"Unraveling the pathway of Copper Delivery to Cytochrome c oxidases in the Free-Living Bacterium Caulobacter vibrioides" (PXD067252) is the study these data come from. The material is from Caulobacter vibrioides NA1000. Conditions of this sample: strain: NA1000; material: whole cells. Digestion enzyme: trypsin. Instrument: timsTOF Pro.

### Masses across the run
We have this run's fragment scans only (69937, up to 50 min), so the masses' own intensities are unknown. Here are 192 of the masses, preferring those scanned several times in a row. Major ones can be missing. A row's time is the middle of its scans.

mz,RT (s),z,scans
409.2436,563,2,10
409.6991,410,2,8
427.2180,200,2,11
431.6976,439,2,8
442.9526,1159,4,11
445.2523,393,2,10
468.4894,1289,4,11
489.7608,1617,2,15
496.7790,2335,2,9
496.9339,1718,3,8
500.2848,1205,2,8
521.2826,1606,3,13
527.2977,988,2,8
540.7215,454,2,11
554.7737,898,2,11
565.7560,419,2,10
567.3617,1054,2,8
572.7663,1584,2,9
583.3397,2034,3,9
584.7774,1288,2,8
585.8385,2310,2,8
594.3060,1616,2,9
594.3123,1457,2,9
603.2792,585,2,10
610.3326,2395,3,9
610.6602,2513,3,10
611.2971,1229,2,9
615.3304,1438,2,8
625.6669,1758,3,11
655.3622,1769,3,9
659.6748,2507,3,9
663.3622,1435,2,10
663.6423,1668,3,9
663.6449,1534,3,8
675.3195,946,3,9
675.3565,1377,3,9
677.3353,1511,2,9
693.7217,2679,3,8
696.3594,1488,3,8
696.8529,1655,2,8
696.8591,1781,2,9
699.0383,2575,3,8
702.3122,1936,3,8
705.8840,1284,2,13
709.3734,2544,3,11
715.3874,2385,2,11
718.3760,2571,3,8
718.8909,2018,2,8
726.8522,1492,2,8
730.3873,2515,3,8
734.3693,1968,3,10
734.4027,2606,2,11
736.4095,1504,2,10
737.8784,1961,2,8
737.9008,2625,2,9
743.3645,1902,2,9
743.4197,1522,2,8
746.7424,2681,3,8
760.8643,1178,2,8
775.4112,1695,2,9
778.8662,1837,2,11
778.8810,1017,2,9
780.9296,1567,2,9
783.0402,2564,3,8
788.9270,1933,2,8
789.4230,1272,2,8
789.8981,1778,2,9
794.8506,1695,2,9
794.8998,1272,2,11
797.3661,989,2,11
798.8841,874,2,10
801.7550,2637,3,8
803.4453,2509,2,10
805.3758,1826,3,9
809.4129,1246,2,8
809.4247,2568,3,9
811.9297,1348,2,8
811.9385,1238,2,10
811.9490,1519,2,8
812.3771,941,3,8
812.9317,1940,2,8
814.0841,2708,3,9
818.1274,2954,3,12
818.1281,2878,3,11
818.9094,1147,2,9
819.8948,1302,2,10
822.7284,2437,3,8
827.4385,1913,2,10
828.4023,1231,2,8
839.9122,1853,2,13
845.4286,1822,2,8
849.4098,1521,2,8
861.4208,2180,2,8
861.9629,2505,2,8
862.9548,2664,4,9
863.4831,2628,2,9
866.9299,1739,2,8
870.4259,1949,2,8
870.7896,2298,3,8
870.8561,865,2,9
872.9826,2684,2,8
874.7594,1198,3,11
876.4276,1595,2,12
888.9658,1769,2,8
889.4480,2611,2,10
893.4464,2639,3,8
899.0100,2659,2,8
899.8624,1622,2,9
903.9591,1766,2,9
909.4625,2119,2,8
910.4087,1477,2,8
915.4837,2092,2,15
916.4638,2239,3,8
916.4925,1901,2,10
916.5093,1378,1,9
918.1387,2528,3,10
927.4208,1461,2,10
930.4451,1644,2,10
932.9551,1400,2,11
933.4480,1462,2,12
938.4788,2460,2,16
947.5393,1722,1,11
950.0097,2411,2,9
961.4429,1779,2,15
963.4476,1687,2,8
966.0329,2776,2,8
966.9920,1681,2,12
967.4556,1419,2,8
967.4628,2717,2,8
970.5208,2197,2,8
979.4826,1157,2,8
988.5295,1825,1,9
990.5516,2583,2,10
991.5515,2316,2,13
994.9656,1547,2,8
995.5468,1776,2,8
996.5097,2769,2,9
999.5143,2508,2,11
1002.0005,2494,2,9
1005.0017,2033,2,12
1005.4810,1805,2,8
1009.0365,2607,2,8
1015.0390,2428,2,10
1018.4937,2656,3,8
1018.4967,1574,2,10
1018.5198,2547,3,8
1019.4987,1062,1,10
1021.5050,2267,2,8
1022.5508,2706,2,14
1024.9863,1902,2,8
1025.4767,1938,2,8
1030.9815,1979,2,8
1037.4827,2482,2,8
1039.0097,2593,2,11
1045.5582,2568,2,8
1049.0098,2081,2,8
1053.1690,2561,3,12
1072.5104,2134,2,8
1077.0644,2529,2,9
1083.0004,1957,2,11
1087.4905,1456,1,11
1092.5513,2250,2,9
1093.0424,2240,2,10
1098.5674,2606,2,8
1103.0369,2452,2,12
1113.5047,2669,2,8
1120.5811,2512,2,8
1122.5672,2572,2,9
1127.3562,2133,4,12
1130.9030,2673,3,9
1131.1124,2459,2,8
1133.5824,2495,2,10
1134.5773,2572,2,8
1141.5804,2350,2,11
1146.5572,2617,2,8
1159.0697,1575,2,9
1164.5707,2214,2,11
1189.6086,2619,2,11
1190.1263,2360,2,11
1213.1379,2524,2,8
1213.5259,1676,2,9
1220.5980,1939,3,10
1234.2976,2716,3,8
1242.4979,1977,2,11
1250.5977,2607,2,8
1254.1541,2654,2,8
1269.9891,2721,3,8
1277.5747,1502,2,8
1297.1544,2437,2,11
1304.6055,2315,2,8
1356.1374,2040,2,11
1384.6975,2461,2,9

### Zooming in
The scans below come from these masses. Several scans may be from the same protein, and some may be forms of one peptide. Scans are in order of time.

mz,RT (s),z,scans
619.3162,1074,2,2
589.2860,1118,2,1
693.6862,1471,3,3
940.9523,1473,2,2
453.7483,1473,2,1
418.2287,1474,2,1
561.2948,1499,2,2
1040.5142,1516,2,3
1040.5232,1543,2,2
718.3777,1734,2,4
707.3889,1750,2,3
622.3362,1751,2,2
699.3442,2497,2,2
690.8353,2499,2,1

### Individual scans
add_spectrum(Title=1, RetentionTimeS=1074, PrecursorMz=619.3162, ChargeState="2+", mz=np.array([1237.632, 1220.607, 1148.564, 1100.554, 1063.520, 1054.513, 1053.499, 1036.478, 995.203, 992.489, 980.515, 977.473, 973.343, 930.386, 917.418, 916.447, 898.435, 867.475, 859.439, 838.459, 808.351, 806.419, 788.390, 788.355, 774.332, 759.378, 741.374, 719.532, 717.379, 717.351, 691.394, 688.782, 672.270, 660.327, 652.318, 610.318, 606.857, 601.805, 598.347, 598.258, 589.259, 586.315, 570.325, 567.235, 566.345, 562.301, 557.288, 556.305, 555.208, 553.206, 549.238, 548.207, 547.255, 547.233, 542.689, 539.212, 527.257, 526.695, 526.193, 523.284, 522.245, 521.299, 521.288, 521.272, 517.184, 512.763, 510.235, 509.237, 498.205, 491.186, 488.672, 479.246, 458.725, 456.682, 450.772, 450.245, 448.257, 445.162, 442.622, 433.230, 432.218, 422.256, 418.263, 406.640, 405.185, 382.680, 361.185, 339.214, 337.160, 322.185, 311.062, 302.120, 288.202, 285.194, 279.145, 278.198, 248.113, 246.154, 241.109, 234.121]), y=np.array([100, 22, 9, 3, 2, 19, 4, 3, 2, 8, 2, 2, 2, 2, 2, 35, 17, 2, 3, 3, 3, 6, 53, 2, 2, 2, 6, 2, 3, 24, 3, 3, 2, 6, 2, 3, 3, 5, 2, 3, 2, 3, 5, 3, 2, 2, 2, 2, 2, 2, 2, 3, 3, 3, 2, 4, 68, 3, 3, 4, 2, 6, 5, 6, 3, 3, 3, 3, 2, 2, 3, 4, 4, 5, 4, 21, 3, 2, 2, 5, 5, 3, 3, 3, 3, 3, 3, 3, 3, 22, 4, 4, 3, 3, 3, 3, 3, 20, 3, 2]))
Fragment matches: [(246.154, "y2"), (322.185, "b3"), (337.160, "internal-HQA"), (361.185, "y3"), (432.218, "y4"), (450.245, "b4"), (458.725, "y9(2+)"), (521.288, "b5"), (527.257, "y10(2+)"), (547.255, "y5"), (610.318, "p-H2O(2+)"), (660.327, "y6"), (691.394, "b7"), (717.351, "y7"), (788.390, "y8"), (806.419, "b8"), (859.439, "b9-H2O"), (898.435, "y9-H2O"), (916.447, "y9"), (992.489, "b10"), (1036.478, "y10-NH3"), (1053.499, "y10"), (1063.520, "b11"), (1148.564, "y11-H2O"), (1237.632, "p")]
Candidates: {"ALHQAGLDADAR": 0.99}
Source protein: Uncharacterized protein (CCNA_03102, A0A0H3CCD8)

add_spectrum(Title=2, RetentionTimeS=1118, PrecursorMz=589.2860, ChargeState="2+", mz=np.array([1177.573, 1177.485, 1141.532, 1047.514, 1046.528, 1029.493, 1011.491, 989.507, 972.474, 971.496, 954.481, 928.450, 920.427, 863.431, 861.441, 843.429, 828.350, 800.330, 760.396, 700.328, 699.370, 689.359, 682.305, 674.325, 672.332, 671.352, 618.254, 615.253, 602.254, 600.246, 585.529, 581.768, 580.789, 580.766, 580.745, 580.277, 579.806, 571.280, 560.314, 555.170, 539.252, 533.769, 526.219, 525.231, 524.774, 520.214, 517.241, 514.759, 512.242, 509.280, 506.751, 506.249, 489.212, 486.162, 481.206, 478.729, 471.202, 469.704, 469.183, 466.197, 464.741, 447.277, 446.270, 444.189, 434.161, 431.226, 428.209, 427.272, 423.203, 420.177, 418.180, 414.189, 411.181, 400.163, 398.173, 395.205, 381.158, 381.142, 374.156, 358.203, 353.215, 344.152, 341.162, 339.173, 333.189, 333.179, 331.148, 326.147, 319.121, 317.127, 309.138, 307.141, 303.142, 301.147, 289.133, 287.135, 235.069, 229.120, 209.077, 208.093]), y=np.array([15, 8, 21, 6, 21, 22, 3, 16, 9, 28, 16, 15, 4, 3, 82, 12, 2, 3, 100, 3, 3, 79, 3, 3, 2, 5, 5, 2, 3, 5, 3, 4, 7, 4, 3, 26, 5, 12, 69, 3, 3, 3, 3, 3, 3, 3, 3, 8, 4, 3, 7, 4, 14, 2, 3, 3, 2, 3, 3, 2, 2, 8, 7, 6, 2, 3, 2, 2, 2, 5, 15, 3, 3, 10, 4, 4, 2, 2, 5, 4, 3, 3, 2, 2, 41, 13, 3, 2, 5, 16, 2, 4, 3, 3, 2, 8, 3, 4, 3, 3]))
Fragment matches: [(287.135, "internal-GQT"), (289.133, "a3"), (317.127, "b3"), (333.189, "y3"), (400.163, "b4-H2O"), (418.180, "b4"), (431.226, "y8(2+)"), (446.270, "y4"), (471.202, "b5-H2O"), (489.212, "b5"), (514.759, "y10-H2O(2+)"), (560.314, "y5"), (580.277, "p-H2O(2+)"), (580.766, "p-NH3(2+)"), (600.246, "b6-H2O"), (618.254, "b6"), (671.352, "y6-H2O"), (672.332, "y6-NH3"), (689.359, "y6"), (760.396, "y7"), (828.350, "b8-NH3"), (843.429, "y8-H2O"), (861.441, "y8"), (971.496, "y9-H2O"), (972.474, "y9-NH3"), (989.507, "y9"), (1029.493, "y10-NH3"), (1046.528, "y10")]
Candidates: {"MGQTAENIASR": 0.99}
Source protein: Acetyl-CoA acetyltransferase (CCNA_00544, A0A0H3C5Q0)

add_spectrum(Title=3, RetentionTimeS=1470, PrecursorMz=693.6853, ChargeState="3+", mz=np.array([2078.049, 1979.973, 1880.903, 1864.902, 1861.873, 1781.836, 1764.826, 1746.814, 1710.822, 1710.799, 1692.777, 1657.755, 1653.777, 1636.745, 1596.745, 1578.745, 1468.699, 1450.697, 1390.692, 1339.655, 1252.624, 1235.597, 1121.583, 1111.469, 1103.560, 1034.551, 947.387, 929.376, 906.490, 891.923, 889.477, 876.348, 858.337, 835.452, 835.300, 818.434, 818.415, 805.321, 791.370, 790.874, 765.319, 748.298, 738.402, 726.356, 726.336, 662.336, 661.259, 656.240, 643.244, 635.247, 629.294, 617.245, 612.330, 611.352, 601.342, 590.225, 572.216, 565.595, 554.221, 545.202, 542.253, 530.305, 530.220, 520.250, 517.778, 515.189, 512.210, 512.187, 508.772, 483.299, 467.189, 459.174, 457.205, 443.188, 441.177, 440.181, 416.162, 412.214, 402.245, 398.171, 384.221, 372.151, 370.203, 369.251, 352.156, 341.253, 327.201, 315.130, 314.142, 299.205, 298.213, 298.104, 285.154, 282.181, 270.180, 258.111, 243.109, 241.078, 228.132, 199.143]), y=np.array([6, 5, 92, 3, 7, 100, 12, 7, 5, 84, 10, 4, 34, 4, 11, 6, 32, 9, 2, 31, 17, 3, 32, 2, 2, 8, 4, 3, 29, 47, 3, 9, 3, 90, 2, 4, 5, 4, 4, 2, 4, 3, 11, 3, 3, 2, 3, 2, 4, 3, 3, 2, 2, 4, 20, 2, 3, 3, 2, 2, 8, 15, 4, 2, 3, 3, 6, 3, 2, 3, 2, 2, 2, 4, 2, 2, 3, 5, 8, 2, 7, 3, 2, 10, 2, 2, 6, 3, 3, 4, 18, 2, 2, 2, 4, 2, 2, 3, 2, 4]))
Fragment matches: [(199.143, "b2"), (228.132, "internal-NL"), (243.109, "internal-QN"), (270.180, "internal-VVA"), (285.154, "internal-VAGG"), (298.213, "b3"), (315.130, "internal-GQE"), (327.201, "internal-VVAG"), (341.253, "a4"), (369.251, "b4"), (372.151, "internal-GGQE"), (402.245, "y3"), (517.778, "y9(2+)"), (530.305, "y4"), (601.342, "y5"), (611.352, "b7"), (726.336, "y13-NH3(2+)"), (738.402, "y6"), (818.434, "y7-NH3"), (835.452, "y7"), (906.490, "y8"), (1034.551, "y9"), (1121.583, "y10"), (1235.597, "y11-NH3"), (1252.624, "y11"), (1339.655, "y12"), (1450.697, "y13-H2O"), (1468.699, "y13"), (1578.745, "y14-H2O"), (1596.745, "y14"), (1636.745, "y15-NH3"), (1653.777, "y15"), (1692.777, "y16-H2O"), (1710.799, "y16"), (1781.836, "y17"), (1880.903, "y18"), (1979.973, "y19")]
Candidates: {"VVVAGGQESMSQAPHAQNLR": 0.99}
Source protein: Acetyl-CoA acetyltransferase (CCNA_00544, A0A0H3C5Q0)

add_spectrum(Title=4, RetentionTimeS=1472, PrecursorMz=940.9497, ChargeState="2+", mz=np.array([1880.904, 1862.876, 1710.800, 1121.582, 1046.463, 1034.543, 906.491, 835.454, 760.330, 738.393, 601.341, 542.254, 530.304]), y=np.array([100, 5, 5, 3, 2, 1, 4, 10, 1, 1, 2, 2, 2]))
Against scan 3, this peptide measures about 198.15 Da lighter. Recurring here: that scan's y4, y5, y7, y8, y9, y10 and y16.
Fragment matches: [(530.304, "y4"), (542.254, "b6"), (601.341, "y5"), (760.330, "b8"), (835.454, "y7"), (906.491, "y8"), (1034.543, "y9"), (1046.463, "b11"), (1121.582, "y10"), (1710.800, "y16"), (1880.904, "p")]
Candidates: {"VAGGQESMSQAPHAQNLR": 0.99}
Source protein: Acetyl-CoA acetyltransferase (CCNA_00544, A0A0H3C5Q0)

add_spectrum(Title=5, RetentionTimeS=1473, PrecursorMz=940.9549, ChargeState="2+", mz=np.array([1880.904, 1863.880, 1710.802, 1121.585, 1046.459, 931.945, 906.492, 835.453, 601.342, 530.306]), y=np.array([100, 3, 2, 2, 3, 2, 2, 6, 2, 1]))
The same precursor as scan 4 and at about the same time. The peaks in common include that scan's b11, y4, y5, y7, y8, y10 and y16.
Fragment matches: [(530.306, "y4"), (601.342, "y5"), (835.453, "y7"), (906.492, "y8"), (931.945, "p-H2O(2+)"), (1046.459, "b11"), (1121.585, "y10"), (1710.802, "y16"), (1880.904, "p")]
Candidates: {"VAGGQESMSQAPHAQNLR": 0.90}
Source protein: Acetyl-CoA acetyltransferase (CCNA_00544, A0A0H3C5Q0)

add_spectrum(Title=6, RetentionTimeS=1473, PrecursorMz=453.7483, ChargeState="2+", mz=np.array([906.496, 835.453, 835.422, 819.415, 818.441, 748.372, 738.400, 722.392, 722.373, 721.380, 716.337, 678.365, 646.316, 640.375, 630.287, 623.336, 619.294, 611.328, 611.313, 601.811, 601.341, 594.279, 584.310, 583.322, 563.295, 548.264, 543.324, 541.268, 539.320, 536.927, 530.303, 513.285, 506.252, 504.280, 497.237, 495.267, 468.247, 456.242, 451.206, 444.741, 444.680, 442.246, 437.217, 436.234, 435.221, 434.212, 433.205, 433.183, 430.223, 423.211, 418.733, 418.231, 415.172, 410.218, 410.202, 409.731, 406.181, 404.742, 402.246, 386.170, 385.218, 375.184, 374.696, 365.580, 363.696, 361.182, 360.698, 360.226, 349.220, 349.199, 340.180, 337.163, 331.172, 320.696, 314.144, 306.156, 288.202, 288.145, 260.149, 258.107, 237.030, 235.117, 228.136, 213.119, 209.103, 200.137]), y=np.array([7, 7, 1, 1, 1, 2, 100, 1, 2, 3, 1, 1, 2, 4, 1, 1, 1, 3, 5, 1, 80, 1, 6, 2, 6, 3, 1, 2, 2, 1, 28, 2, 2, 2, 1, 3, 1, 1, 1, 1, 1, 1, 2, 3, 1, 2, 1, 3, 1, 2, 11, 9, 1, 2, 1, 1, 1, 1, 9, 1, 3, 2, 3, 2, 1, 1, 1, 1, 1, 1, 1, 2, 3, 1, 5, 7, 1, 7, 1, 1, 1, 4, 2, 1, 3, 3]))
Against scan 4, the neutral mass is about 974.40 Da lighter. Shared peaks include that scan's y4, y5 and y7.
Fragment matches: [(209.103, "internal-HA"), (228.136, "internal-NL"), (235.117, "internal-PH"), (288.145, "b3-H2O"), (288.202, "y2"), (306.156, "b3"), (314.144, "internal-AQN"), (337.163, "internal-HAQ"), (385.218, "y3-NH3"), (402.246, "y3"), (418.231, "y7(2+)"), (434.212, "internal-PHAQ"), (444.741, "p-H2O(2+)"), (451.206, "internal-HAQN"), (530.303, "y4"), (584.310, "y5-NH3"), (601.341, "y5"), (619.294, "b6"), (721.380, "y6-NH3"), (738.400, "y6"), (835.453, "y7"), (906.496, "p")]
Candidates: {"APHAQNLR": 0.99}
Source protein: Acetyl-CoA acetyltransferase (CCNA_00544, A0A0H3C5Q0)

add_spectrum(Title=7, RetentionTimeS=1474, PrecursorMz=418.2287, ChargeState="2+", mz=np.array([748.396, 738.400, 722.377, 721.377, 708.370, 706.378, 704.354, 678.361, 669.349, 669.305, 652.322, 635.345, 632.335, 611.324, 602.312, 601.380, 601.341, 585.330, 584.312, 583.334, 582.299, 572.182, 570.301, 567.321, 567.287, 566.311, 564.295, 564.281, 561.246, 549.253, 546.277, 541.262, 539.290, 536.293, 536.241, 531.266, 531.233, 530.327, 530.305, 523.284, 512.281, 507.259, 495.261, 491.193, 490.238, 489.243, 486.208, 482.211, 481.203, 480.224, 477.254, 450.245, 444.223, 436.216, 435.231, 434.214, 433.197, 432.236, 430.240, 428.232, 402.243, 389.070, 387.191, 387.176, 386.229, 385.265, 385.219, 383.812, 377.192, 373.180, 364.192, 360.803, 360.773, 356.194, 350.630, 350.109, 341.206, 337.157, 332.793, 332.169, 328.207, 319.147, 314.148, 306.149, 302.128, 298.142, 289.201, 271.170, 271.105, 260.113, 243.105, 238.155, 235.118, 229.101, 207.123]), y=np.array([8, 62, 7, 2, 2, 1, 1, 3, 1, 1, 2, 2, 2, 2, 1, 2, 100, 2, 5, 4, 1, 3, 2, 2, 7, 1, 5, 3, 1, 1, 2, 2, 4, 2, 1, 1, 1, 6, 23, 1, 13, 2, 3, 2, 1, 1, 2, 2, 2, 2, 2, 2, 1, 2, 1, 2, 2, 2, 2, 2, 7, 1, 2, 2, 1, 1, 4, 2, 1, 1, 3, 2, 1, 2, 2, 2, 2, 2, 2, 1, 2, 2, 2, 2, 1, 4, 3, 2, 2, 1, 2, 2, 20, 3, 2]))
Compared with scan 6, the neutral mass is about 71.04 Da lighter. Shared peaks include scan 6's y3, y4, y5 and y6. Shifted by that mass: that scan's b3 to 235.118 (b2 here).
Fragment matches: [(207.123, "a2"), (235.118, "b2"), (314.148, "internal-AQN"), (356.194, "internal-QNL"), (385.219, "y3-NH3"), (402.243, "y3"), (434.214, "b4"), (530.305, "y4"), (531.233, "b5-NH3"), (584.312, "y5-NH3"), (601.341, "y5"), (721.377, "y6-NH3"), (738.400, "y6")]
Candidates: {"PHAQNLR": 0.95}
Source protein: Acetyl-CoA acetyltransferase (CCNA_00544, A0A0H3C5Q0)

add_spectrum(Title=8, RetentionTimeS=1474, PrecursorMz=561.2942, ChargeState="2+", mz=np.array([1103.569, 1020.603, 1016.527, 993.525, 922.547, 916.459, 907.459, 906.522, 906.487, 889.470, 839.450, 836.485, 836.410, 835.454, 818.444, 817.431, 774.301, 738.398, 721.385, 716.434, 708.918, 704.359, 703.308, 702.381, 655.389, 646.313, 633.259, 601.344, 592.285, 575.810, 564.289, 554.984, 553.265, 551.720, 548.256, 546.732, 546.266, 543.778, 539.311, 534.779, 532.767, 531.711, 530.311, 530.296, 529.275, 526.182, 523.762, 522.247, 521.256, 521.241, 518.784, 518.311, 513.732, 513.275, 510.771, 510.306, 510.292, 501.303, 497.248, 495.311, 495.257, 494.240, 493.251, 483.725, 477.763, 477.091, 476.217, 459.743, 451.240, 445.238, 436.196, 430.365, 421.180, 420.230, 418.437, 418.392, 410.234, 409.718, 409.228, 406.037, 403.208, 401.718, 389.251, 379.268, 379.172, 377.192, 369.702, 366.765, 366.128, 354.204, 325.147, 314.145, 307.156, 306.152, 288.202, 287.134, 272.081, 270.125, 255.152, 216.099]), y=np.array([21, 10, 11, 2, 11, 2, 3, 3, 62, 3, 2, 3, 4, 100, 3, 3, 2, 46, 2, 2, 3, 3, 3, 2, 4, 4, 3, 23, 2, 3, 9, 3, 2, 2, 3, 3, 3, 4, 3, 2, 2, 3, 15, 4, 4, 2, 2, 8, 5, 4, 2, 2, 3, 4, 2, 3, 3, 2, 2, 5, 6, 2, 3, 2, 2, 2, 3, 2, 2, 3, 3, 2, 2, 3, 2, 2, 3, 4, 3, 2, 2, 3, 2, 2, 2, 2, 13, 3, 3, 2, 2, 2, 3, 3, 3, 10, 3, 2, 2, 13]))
Relative to scan 6, the neutral mass is about 215.09 Da heavier. Shared peaks include that scan's y2, y4, y5, y6 and y7. Moved by the same mass: scan 6's b3 to 521.241 (b5 here).
Fragment matches: [(216.099, "b2"), (287.134, "b3"), (288.202, "y2"), (314.145, "internal-AQN"), (369.702, "y6(2+)"), (377.192, "internal-APHA"), (409.718, "y7-NH3(2+)"), (445.238, "y8-NH3(2+)"), (493.251, "a5"), (513.275, "y4-NH3"), (521.241, "b5"), (530.311, "y4"), (548.256, "internal-PHAQN"), (564.289, "a6"), (592.285, "b6"), (601.344, "y5"), (703.308, "b7-NH3"), (721.385, "y6-NH3"), (738.398, "y6"), (835.454, "y7"), (889.470, "y8-NH3"), (906.487, "y8")]
Candidates: {"SQAPHAQNLR": 0.99}
Source protein: Acetyl-CoA acetyltransferase (CCNA_00544, A0A0H3C5Q0)

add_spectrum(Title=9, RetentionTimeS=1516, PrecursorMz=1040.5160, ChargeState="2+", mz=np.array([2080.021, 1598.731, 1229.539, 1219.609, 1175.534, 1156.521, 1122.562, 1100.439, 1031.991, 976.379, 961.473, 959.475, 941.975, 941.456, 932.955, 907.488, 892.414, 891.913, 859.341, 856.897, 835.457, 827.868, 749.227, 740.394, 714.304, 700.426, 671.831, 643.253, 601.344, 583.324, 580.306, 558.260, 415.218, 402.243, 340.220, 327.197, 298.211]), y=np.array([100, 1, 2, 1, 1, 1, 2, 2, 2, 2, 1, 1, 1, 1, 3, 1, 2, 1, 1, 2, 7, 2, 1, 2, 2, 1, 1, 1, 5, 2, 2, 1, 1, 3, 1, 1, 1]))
Compared with scan 3, this peptide measures about 0.98 Da heavier. The peaks in common include that scan's b3, y3, y5 and y7. Shifted by that mass: scan 3's y10 to 1122.562.
Fragment matches: [(298.211, "b3"), (402.243, "y3"), (601.344, "y5"), (740.394, "b8"), (827.868, "y15(2+)"), (835.457, "y7"), (891.913, "y17(2+)"), (892.414, "y17(2+) M+1"), (941.456, "y18(2+)"), (1031.991, "p-NH3(2+)"), (1122.562, "y10"), (1156.521, "b12-H2O"), (2080.021, "p")]
Candidates: {"VVVAGGQESMSQ(deam)APHAQNLR": 0.85}
Source protein: Acetyl-CoA acetyltransferase (CCNA_00544, A0A0H3C5Q0)

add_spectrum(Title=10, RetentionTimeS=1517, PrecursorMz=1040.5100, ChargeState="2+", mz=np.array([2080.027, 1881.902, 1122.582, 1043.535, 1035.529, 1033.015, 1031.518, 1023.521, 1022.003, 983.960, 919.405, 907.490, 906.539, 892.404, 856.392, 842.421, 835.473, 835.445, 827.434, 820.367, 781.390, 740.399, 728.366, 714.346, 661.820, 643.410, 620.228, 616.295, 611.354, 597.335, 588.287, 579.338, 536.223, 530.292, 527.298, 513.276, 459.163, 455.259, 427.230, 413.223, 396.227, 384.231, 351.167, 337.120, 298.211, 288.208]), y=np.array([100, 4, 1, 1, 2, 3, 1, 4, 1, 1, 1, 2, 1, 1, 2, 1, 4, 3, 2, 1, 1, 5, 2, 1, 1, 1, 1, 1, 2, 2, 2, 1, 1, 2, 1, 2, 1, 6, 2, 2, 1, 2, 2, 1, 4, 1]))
Fragment matches: [(288.208, "y2"), (298.211, "b3"), (513.276, "y4-NH3"), (611.354, "b7"), (661.820, "y12-H2O(2+)"), (740.399, "b8"), (827.434, "b9"), (835.445, "y7"), (856.392, "y16(2+)"), (1031.518, "p-H2O(2+)"), (1035.529, "y9"), (1122.582, "y10"), (1881.902, "y18"), (2080.027, "p")]
Candidates: {"VVVAGGQESMSQ(deam)APHAQNLR": 0.40, "VVVAGGQESMSQAPHAQN(deam)LR": 0.30, "VVVAGGQESMSQAPHAQ(deam)NLR": 0.10}
Source protein: Acetyl-CoA acetyltransferase (CCNA_00544, A0A0H3C5Q0)

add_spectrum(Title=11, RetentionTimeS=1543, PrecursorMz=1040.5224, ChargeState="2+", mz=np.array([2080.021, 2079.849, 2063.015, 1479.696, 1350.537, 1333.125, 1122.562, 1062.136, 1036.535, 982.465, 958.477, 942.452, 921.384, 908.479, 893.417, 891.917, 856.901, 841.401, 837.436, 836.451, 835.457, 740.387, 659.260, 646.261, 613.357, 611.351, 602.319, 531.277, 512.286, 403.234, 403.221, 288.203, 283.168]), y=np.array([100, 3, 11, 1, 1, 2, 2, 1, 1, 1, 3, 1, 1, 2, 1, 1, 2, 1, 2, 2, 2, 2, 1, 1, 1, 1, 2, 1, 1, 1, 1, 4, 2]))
The same precursor as scan 9 and at about the same time. A modification may sit on another residue here, which would move the fragments between the two sites. Recurring here: that scan's b8, y10 and y17(2+).
Fragment matches: [(288.203, "y2"), (403.234, "y3"), (602.319, "y5"), (611.351, "b7"), (740.387, "b8"), (836.451, "y7"), (891.917, "y17(2+)"), (958.477, "b10"), (982.465, "y19-NH3(2+)"), (1122.562, "y10"), (2080.021, "p")]
Candidates: {"VVVAGGQESMSQAPHAQN(deam)LR": 0.65, "VVVAGGQESMSQ(deam)APHAQNLR": 0.10}
Source protein: Acetyl-CoA acetyltransferase (CCNA_00544, A0A0H3C5Q0), if the peptide is right

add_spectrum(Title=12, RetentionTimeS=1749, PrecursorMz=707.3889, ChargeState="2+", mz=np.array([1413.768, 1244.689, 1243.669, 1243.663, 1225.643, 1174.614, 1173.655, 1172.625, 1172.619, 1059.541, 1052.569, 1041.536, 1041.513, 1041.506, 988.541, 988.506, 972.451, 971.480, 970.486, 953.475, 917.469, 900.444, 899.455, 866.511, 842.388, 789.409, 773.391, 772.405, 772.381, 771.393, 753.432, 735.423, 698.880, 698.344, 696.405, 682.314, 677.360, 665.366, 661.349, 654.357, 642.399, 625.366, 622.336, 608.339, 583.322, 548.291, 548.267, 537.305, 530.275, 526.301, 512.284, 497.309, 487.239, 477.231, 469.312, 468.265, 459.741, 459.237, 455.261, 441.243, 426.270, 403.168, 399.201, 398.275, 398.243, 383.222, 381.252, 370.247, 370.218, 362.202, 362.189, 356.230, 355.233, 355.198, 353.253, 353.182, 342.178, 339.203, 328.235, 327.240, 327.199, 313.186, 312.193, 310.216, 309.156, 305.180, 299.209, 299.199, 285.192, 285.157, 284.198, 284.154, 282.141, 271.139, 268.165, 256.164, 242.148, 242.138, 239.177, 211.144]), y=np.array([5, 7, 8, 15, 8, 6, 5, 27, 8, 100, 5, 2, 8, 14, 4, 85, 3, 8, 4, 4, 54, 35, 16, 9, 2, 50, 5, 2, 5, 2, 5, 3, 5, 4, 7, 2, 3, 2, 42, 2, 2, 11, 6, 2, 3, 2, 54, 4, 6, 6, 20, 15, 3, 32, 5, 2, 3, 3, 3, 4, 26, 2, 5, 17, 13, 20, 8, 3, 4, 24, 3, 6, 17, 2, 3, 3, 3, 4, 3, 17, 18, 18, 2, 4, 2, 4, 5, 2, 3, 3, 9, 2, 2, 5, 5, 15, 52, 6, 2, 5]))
Fragment matches: [(242.148, "b3"), (256.164, "internal-ALA"), (271.139, "internal-AAQ"), (284.198, "internal-VAL"), (305.180, "y3"), (313.186, "internal-QIA"), (327.199, "internal-ALAA"), (327.240, "a4"), (355.233, "b4"), (362.202, "y4"), (398.275, "a5"), (426.270, "b5"), (441.243, "internal-AQQI"), (459.237, "y9(2+)"), (459.741, "y9(2+) M+1"), (469.312, "a6"), (477.231, "y5"), (497.309, "b6"), (530.275, "y11(2+)"), (548.267, "y6"), (608.339, "b7-NH3"), (622.336, "y13(2+)"), (625.366, "b7"), (661.349, "y7"), (698.880, "p-NH3(2+)"), (735.423, "b8-H2O"), (753.432, "b8"), (771.393, "y8-H2O"), (772.381, "y8-NH3"), (789.409, "y8"), (866.511, "b9"), (899.455, "y9-H2O"), (900.444, "y9-NH3"), (917.469, "y9"), (970.486, "y10-H2O"), (971.480, "y10-NH3"), (988.506, "y10"), (1041.536, "y11-H2O"), (1052.569, "b11"), (1059.541, "y11"), (1172.625, "y12"), (1225.643, "y13-H2O"), (1243.663, "y13"), (1413.768, "p")]
Candidates: {"AVALAAQQIADGSAK": 0.99}
Source protein: Acetyl-CoA acetyltransferase (CCNA_00544, A0A0H3C5Q0)

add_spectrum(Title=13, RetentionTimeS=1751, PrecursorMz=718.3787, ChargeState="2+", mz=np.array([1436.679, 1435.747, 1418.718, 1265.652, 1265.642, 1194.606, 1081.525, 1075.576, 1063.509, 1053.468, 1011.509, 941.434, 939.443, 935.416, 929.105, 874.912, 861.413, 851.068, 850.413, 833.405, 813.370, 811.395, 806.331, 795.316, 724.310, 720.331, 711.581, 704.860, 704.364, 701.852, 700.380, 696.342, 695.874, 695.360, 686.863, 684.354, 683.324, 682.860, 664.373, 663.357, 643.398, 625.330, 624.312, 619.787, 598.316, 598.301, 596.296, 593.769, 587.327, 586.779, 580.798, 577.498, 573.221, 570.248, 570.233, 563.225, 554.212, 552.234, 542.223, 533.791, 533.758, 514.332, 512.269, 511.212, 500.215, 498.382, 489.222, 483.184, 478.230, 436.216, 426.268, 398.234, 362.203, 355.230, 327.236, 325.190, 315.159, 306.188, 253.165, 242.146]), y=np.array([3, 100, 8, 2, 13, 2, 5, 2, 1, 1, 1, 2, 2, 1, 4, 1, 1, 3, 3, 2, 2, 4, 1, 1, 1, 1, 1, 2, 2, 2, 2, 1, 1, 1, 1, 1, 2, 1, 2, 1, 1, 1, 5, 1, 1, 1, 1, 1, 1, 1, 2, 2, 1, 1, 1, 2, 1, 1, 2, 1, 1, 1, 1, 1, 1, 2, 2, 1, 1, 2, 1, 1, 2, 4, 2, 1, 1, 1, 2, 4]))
Compared with scan 12, the neutral mass is about 21.98 Da heavier. The peaks in common include scan 12's b3, b4, b5 and y4. Shifted by that mass: that scan's y6 to 570.248, y7 to 683.324, y8 to 811.395, y9 to 939.443, y11 to 1081.525.
Fragment matches: [(242.146, "b3"), (327.236, "a4"), (355.230, "b4"), (362.203, "y4"), (426.268, "b5"), (552.234, "y6-H2O"), (570.248, "y6"), (624.312, "y13-H2O(2+)"), (682.860, "y14(2+)"), (683.324, "y7"), (811.395, "y8"), (939.443, "y9"), (1063.509, "y11-H2O"), (1081.525, "y11"), (1194.606, "y12"), (1265.642, "y13"), (1435.747, "p")]
Candidates: {"AVALAAQQIADGSAK plus a sodium ion in place of a proton (+21.982 Da), site not determined": 0.90}
Source protein: Acetyl-CoA acetyltransferase (CCNA_00544, A0A0H3C5Q0)

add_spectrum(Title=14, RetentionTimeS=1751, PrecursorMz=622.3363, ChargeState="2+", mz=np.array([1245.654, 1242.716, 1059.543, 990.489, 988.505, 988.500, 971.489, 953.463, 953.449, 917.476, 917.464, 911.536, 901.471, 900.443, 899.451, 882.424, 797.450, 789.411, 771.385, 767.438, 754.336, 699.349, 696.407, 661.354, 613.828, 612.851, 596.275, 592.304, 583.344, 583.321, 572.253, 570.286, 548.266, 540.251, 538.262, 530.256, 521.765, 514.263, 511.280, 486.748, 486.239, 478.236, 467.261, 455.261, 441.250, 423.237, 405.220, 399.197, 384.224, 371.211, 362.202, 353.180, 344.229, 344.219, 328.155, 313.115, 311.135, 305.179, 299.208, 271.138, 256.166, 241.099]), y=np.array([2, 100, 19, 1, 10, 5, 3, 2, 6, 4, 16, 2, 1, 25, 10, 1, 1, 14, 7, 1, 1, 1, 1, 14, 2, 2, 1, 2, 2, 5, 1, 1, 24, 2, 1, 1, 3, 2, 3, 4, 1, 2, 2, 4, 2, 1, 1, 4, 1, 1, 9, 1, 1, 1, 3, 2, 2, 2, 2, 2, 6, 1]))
Against scan 12, this peptide measures about 170.11 Da lighter. The peaks in common include that scan's y3, y4, y6, y7, y8, y9, y10 and y11. Shifted by that mass: scan 12's b5 to 256.166 (b3 here), b7 to 455.261 (b5 here), b8 to 583.321 (b6 here), b9 to 696.407 (b7 here).
Fragment matches: [(256.166, "b3"), (271.138, "internal-AAQ"), (305.179, "y3"), (362.202, "y4"), (384.224, "internal-LAAQ"), (399.197, "internal-AAQQ"), (455.261, "b5"), (486.239, "y10-NH3(2+)"), (521.765, "y11-NH3(2+)"), (530.256, "y6-H2O"), (548.266, "y6"), (583.321, "b6"), (613.828, "p-NH3(2+)"), (661.354, "y7"), (696.407, "b7"), (767.438, "b8"), (789.411, "y8"), (899.451, "y9-H2O"), (900.443, "y9-NH3"), (917.464, "y9"), (971.489, "y10-NH3"), (988.505, "y10"), (1059.543, "y11")]
Candidates: {"ALAAQQIADGSAK": 0.99}
Source protein: Acetyl-CoA acetyltransferase (CCNA_00544, A0A0H3C5Q0)

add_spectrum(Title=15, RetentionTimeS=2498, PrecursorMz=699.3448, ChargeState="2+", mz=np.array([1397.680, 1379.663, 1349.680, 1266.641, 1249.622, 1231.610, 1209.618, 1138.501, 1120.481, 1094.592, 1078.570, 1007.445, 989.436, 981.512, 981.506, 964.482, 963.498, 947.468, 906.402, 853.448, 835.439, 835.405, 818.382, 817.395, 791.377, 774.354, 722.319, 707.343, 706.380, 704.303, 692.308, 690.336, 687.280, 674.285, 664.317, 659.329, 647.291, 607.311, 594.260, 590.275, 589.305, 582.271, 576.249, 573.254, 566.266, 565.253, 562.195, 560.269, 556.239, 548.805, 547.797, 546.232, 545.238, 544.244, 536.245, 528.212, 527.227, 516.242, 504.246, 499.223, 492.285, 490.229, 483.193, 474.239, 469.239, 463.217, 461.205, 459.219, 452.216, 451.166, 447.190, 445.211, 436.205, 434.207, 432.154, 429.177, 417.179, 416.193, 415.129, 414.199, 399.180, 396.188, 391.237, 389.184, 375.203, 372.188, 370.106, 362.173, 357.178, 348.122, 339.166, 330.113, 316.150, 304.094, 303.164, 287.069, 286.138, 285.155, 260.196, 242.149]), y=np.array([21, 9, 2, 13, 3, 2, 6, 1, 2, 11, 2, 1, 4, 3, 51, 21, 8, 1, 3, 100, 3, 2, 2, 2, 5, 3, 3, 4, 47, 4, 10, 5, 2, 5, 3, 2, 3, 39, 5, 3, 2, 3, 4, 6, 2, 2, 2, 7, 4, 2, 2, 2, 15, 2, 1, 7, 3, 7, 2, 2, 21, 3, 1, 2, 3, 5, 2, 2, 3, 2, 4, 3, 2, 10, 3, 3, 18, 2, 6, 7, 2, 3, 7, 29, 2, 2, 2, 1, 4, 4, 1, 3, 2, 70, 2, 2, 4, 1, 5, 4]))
Fragment matches: [(242.149, "internal-LQ"), (260.196, "y2"), (286.138, "internal-GDL"), (304.094, "b3"), (316.150, "internal-VDT"), (330.113, "internal-DTM-H2O"), (348.122, "internal-DTM"), (357.178, "internal-DLQ"), (362.173, "internal-FVD"), (375.203, "internal-QFV"), (389.184, "a4"), (391.237, "y3"), (414.199, "internal-GDLQ"), (417.179, "b4"), (447.190, "internal-VDTM"), (461.205, "internal-DTMI"), (463.217, "internal-FVDT"), (490.229, "internal-QFVD"), (492.285, "y4"), (504.246, "internal-DLQF"), (527.227, "b5-H2O"), (528.212, "b5-NH3"), (545.238, "b5"), (547.797, "y9(2+)"), (589.305, "y5-H2O"), (607.311, "y5"), (690.336, "p-H2O(2+)"), (692.308, "b6"), (706.380, "y6"), (774.354, "b7-NH3"), (791.377, "b7"), (835.439, "y7-H2O"), (853.448, "y7"), (906.402, "b8"), (963.498, "y8-H2O"), (964.482, "y8-NH3"), (981.506, "y8"), (989.436, "b9-H2O"), (1007.445, "b9"), (1094.592, "y9"), (1120.481, "b10-H2O"), (1209.618, "y10"), (1249.622, "y11-NH3"), (1266.641, "y11"), (1397.680, "p")]
Candidates: {"MGDLQFVDTMIK": 0.99}
Source protein: Acetyl-CoA acetyltransferase (CCNA_00544, A0A0H3C5Q0)

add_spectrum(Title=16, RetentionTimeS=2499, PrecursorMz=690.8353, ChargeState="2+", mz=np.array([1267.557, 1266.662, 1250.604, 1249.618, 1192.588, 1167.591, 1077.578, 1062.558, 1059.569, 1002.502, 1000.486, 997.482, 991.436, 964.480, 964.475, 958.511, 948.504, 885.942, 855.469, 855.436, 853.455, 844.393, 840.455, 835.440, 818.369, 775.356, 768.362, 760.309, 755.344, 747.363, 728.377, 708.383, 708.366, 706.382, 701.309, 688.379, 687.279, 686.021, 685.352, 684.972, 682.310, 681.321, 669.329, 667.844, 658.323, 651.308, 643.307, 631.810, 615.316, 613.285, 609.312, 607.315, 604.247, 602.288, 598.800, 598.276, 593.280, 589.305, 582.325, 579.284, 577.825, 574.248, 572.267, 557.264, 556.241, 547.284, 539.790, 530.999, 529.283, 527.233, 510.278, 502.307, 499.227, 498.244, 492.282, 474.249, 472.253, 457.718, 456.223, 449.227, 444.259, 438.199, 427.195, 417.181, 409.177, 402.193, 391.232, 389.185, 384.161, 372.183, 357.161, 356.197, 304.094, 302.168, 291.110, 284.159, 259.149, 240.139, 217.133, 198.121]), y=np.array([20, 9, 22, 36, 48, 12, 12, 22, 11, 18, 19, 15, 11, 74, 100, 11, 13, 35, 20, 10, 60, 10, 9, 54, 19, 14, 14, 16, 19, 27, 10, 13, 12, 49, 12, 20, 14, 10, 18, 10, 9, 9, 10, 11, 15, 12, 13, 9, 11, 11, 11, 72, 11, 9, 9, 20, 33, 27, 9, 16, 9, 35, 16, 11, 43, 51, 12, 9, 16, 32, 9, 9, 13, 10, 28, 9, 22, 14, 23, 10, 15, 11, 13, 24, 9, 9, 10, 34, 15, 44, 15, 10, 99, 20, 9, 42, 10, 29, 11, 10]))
Compared with scan 15, the neutral mass is about 17.02 Da lighter. The peaks in common include scan 15's b3, b4, y3, y4, y5, y6 and y7. Moved by the same mass: that scan's y8 to 964.480, y9 to 1077.578, y10 to 1192.588, y11 to 1249.618.
Fragment matches: [(304.094, "b3"), (389.185, "a4"), (391.232, "y3"), (417.181, "b4"), (492.282, "y4"), (589.305, "y5-H2O"), (607.315, "y5"), (682.310, "p-NH3(2+)"), (688.379, "y6-H2O"), (706.382, "y6"), (835.440, "y7-H2O"), (853.455, "y7"), (964.480, "y8"), (1059.569, "y9-H2O"), (1077.578, "y9"), (1192.588, "y10"), (1249.618, "y11")]
Candidates: {"MGDLQ(-nh3)FVDTMIK": 0.90}
Source protein: Acetyl-CoA acetyltransferase (CCNA_00544, A0A0H3C5Q0)

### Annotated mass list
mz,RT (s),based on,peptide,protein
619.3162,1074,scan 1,ALHQAGLDADAR,Uncharacterized protein (A0A0H3CCD8)
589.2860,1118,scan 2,MGQTAENIASR,Acetyl-CoA acetyltransferase (A0A0H3C5Q0)
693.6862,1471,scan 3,VVVAGGQESMSQAPHAQNLR,Acetyl-CoA acetyltransferase (A0A0H3C5Q0)
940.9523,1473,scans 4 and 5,VAGGQESMSQAPHAQNLR,Acetyl-CoA acetyltransferase (A0A0H3C5Q0)
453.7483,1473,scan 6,APHAQNLR,Acetyl-CoA acetyltransferase (A0A0H3C5Q0)
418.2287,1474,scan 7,PHAQNLR,Acetyl-CoA acetyltransferase (A0A0H3C5Q0)
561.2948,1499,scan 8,SQAPHAQNLR,Acetyl-CoA acetyltransferase (A0A0H3C5Q0)
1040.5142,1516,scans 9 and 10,VVVAGGQESMSQ(deam)APHAQNLR,Acetyl-CoA acetyltransferase (A0A0H3C5Q0)
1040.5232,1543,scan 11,VVVAGGQESMSQAPHAQN(deam)LR (uncertain),"Acetyl-CoA acetyltransferase (A0A0H3C5Q0), if the peptide is right"
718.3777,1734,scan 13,"AVALAAQQIADGSAK and a sodium ion in place of a proton (+21.982 Da), position not fixed by the fragments",Acetyl-CoA acetyltransferase (A0A0H3C5Q0)
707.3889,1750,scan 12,AVALAAQQIADGSAK,Acetyl-CoA acetyltransferase (A0A0H3C5Q0)
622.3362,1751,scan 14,ALAAQQIADGSAK,Acetyl-CoA acetyltransferase (A0A0H3C5Q0)
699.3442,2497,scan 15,MGDLQFVDTMIK,Acetyl-CoA acetyltransferase (A0A0H3C5Q0)
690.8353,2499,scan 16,MGDLQ(-nh3)FVDTMIK,Acetyl-CoA acetyltransferase (A0A0H3C5Q0)

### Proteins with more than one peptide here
- Scans 2, 3, 4, 5, 6, 7, 8, 9, 10, 12, 13, 14, 15 and 16: 9 peptides of Acetyl-CoA acetyltransferase (CCNA_00544, A0A0H3C5Q0). These scans cover residues 94-128, 133-144 and 156-166 of its 391 residues. Scan 11 may belong here too.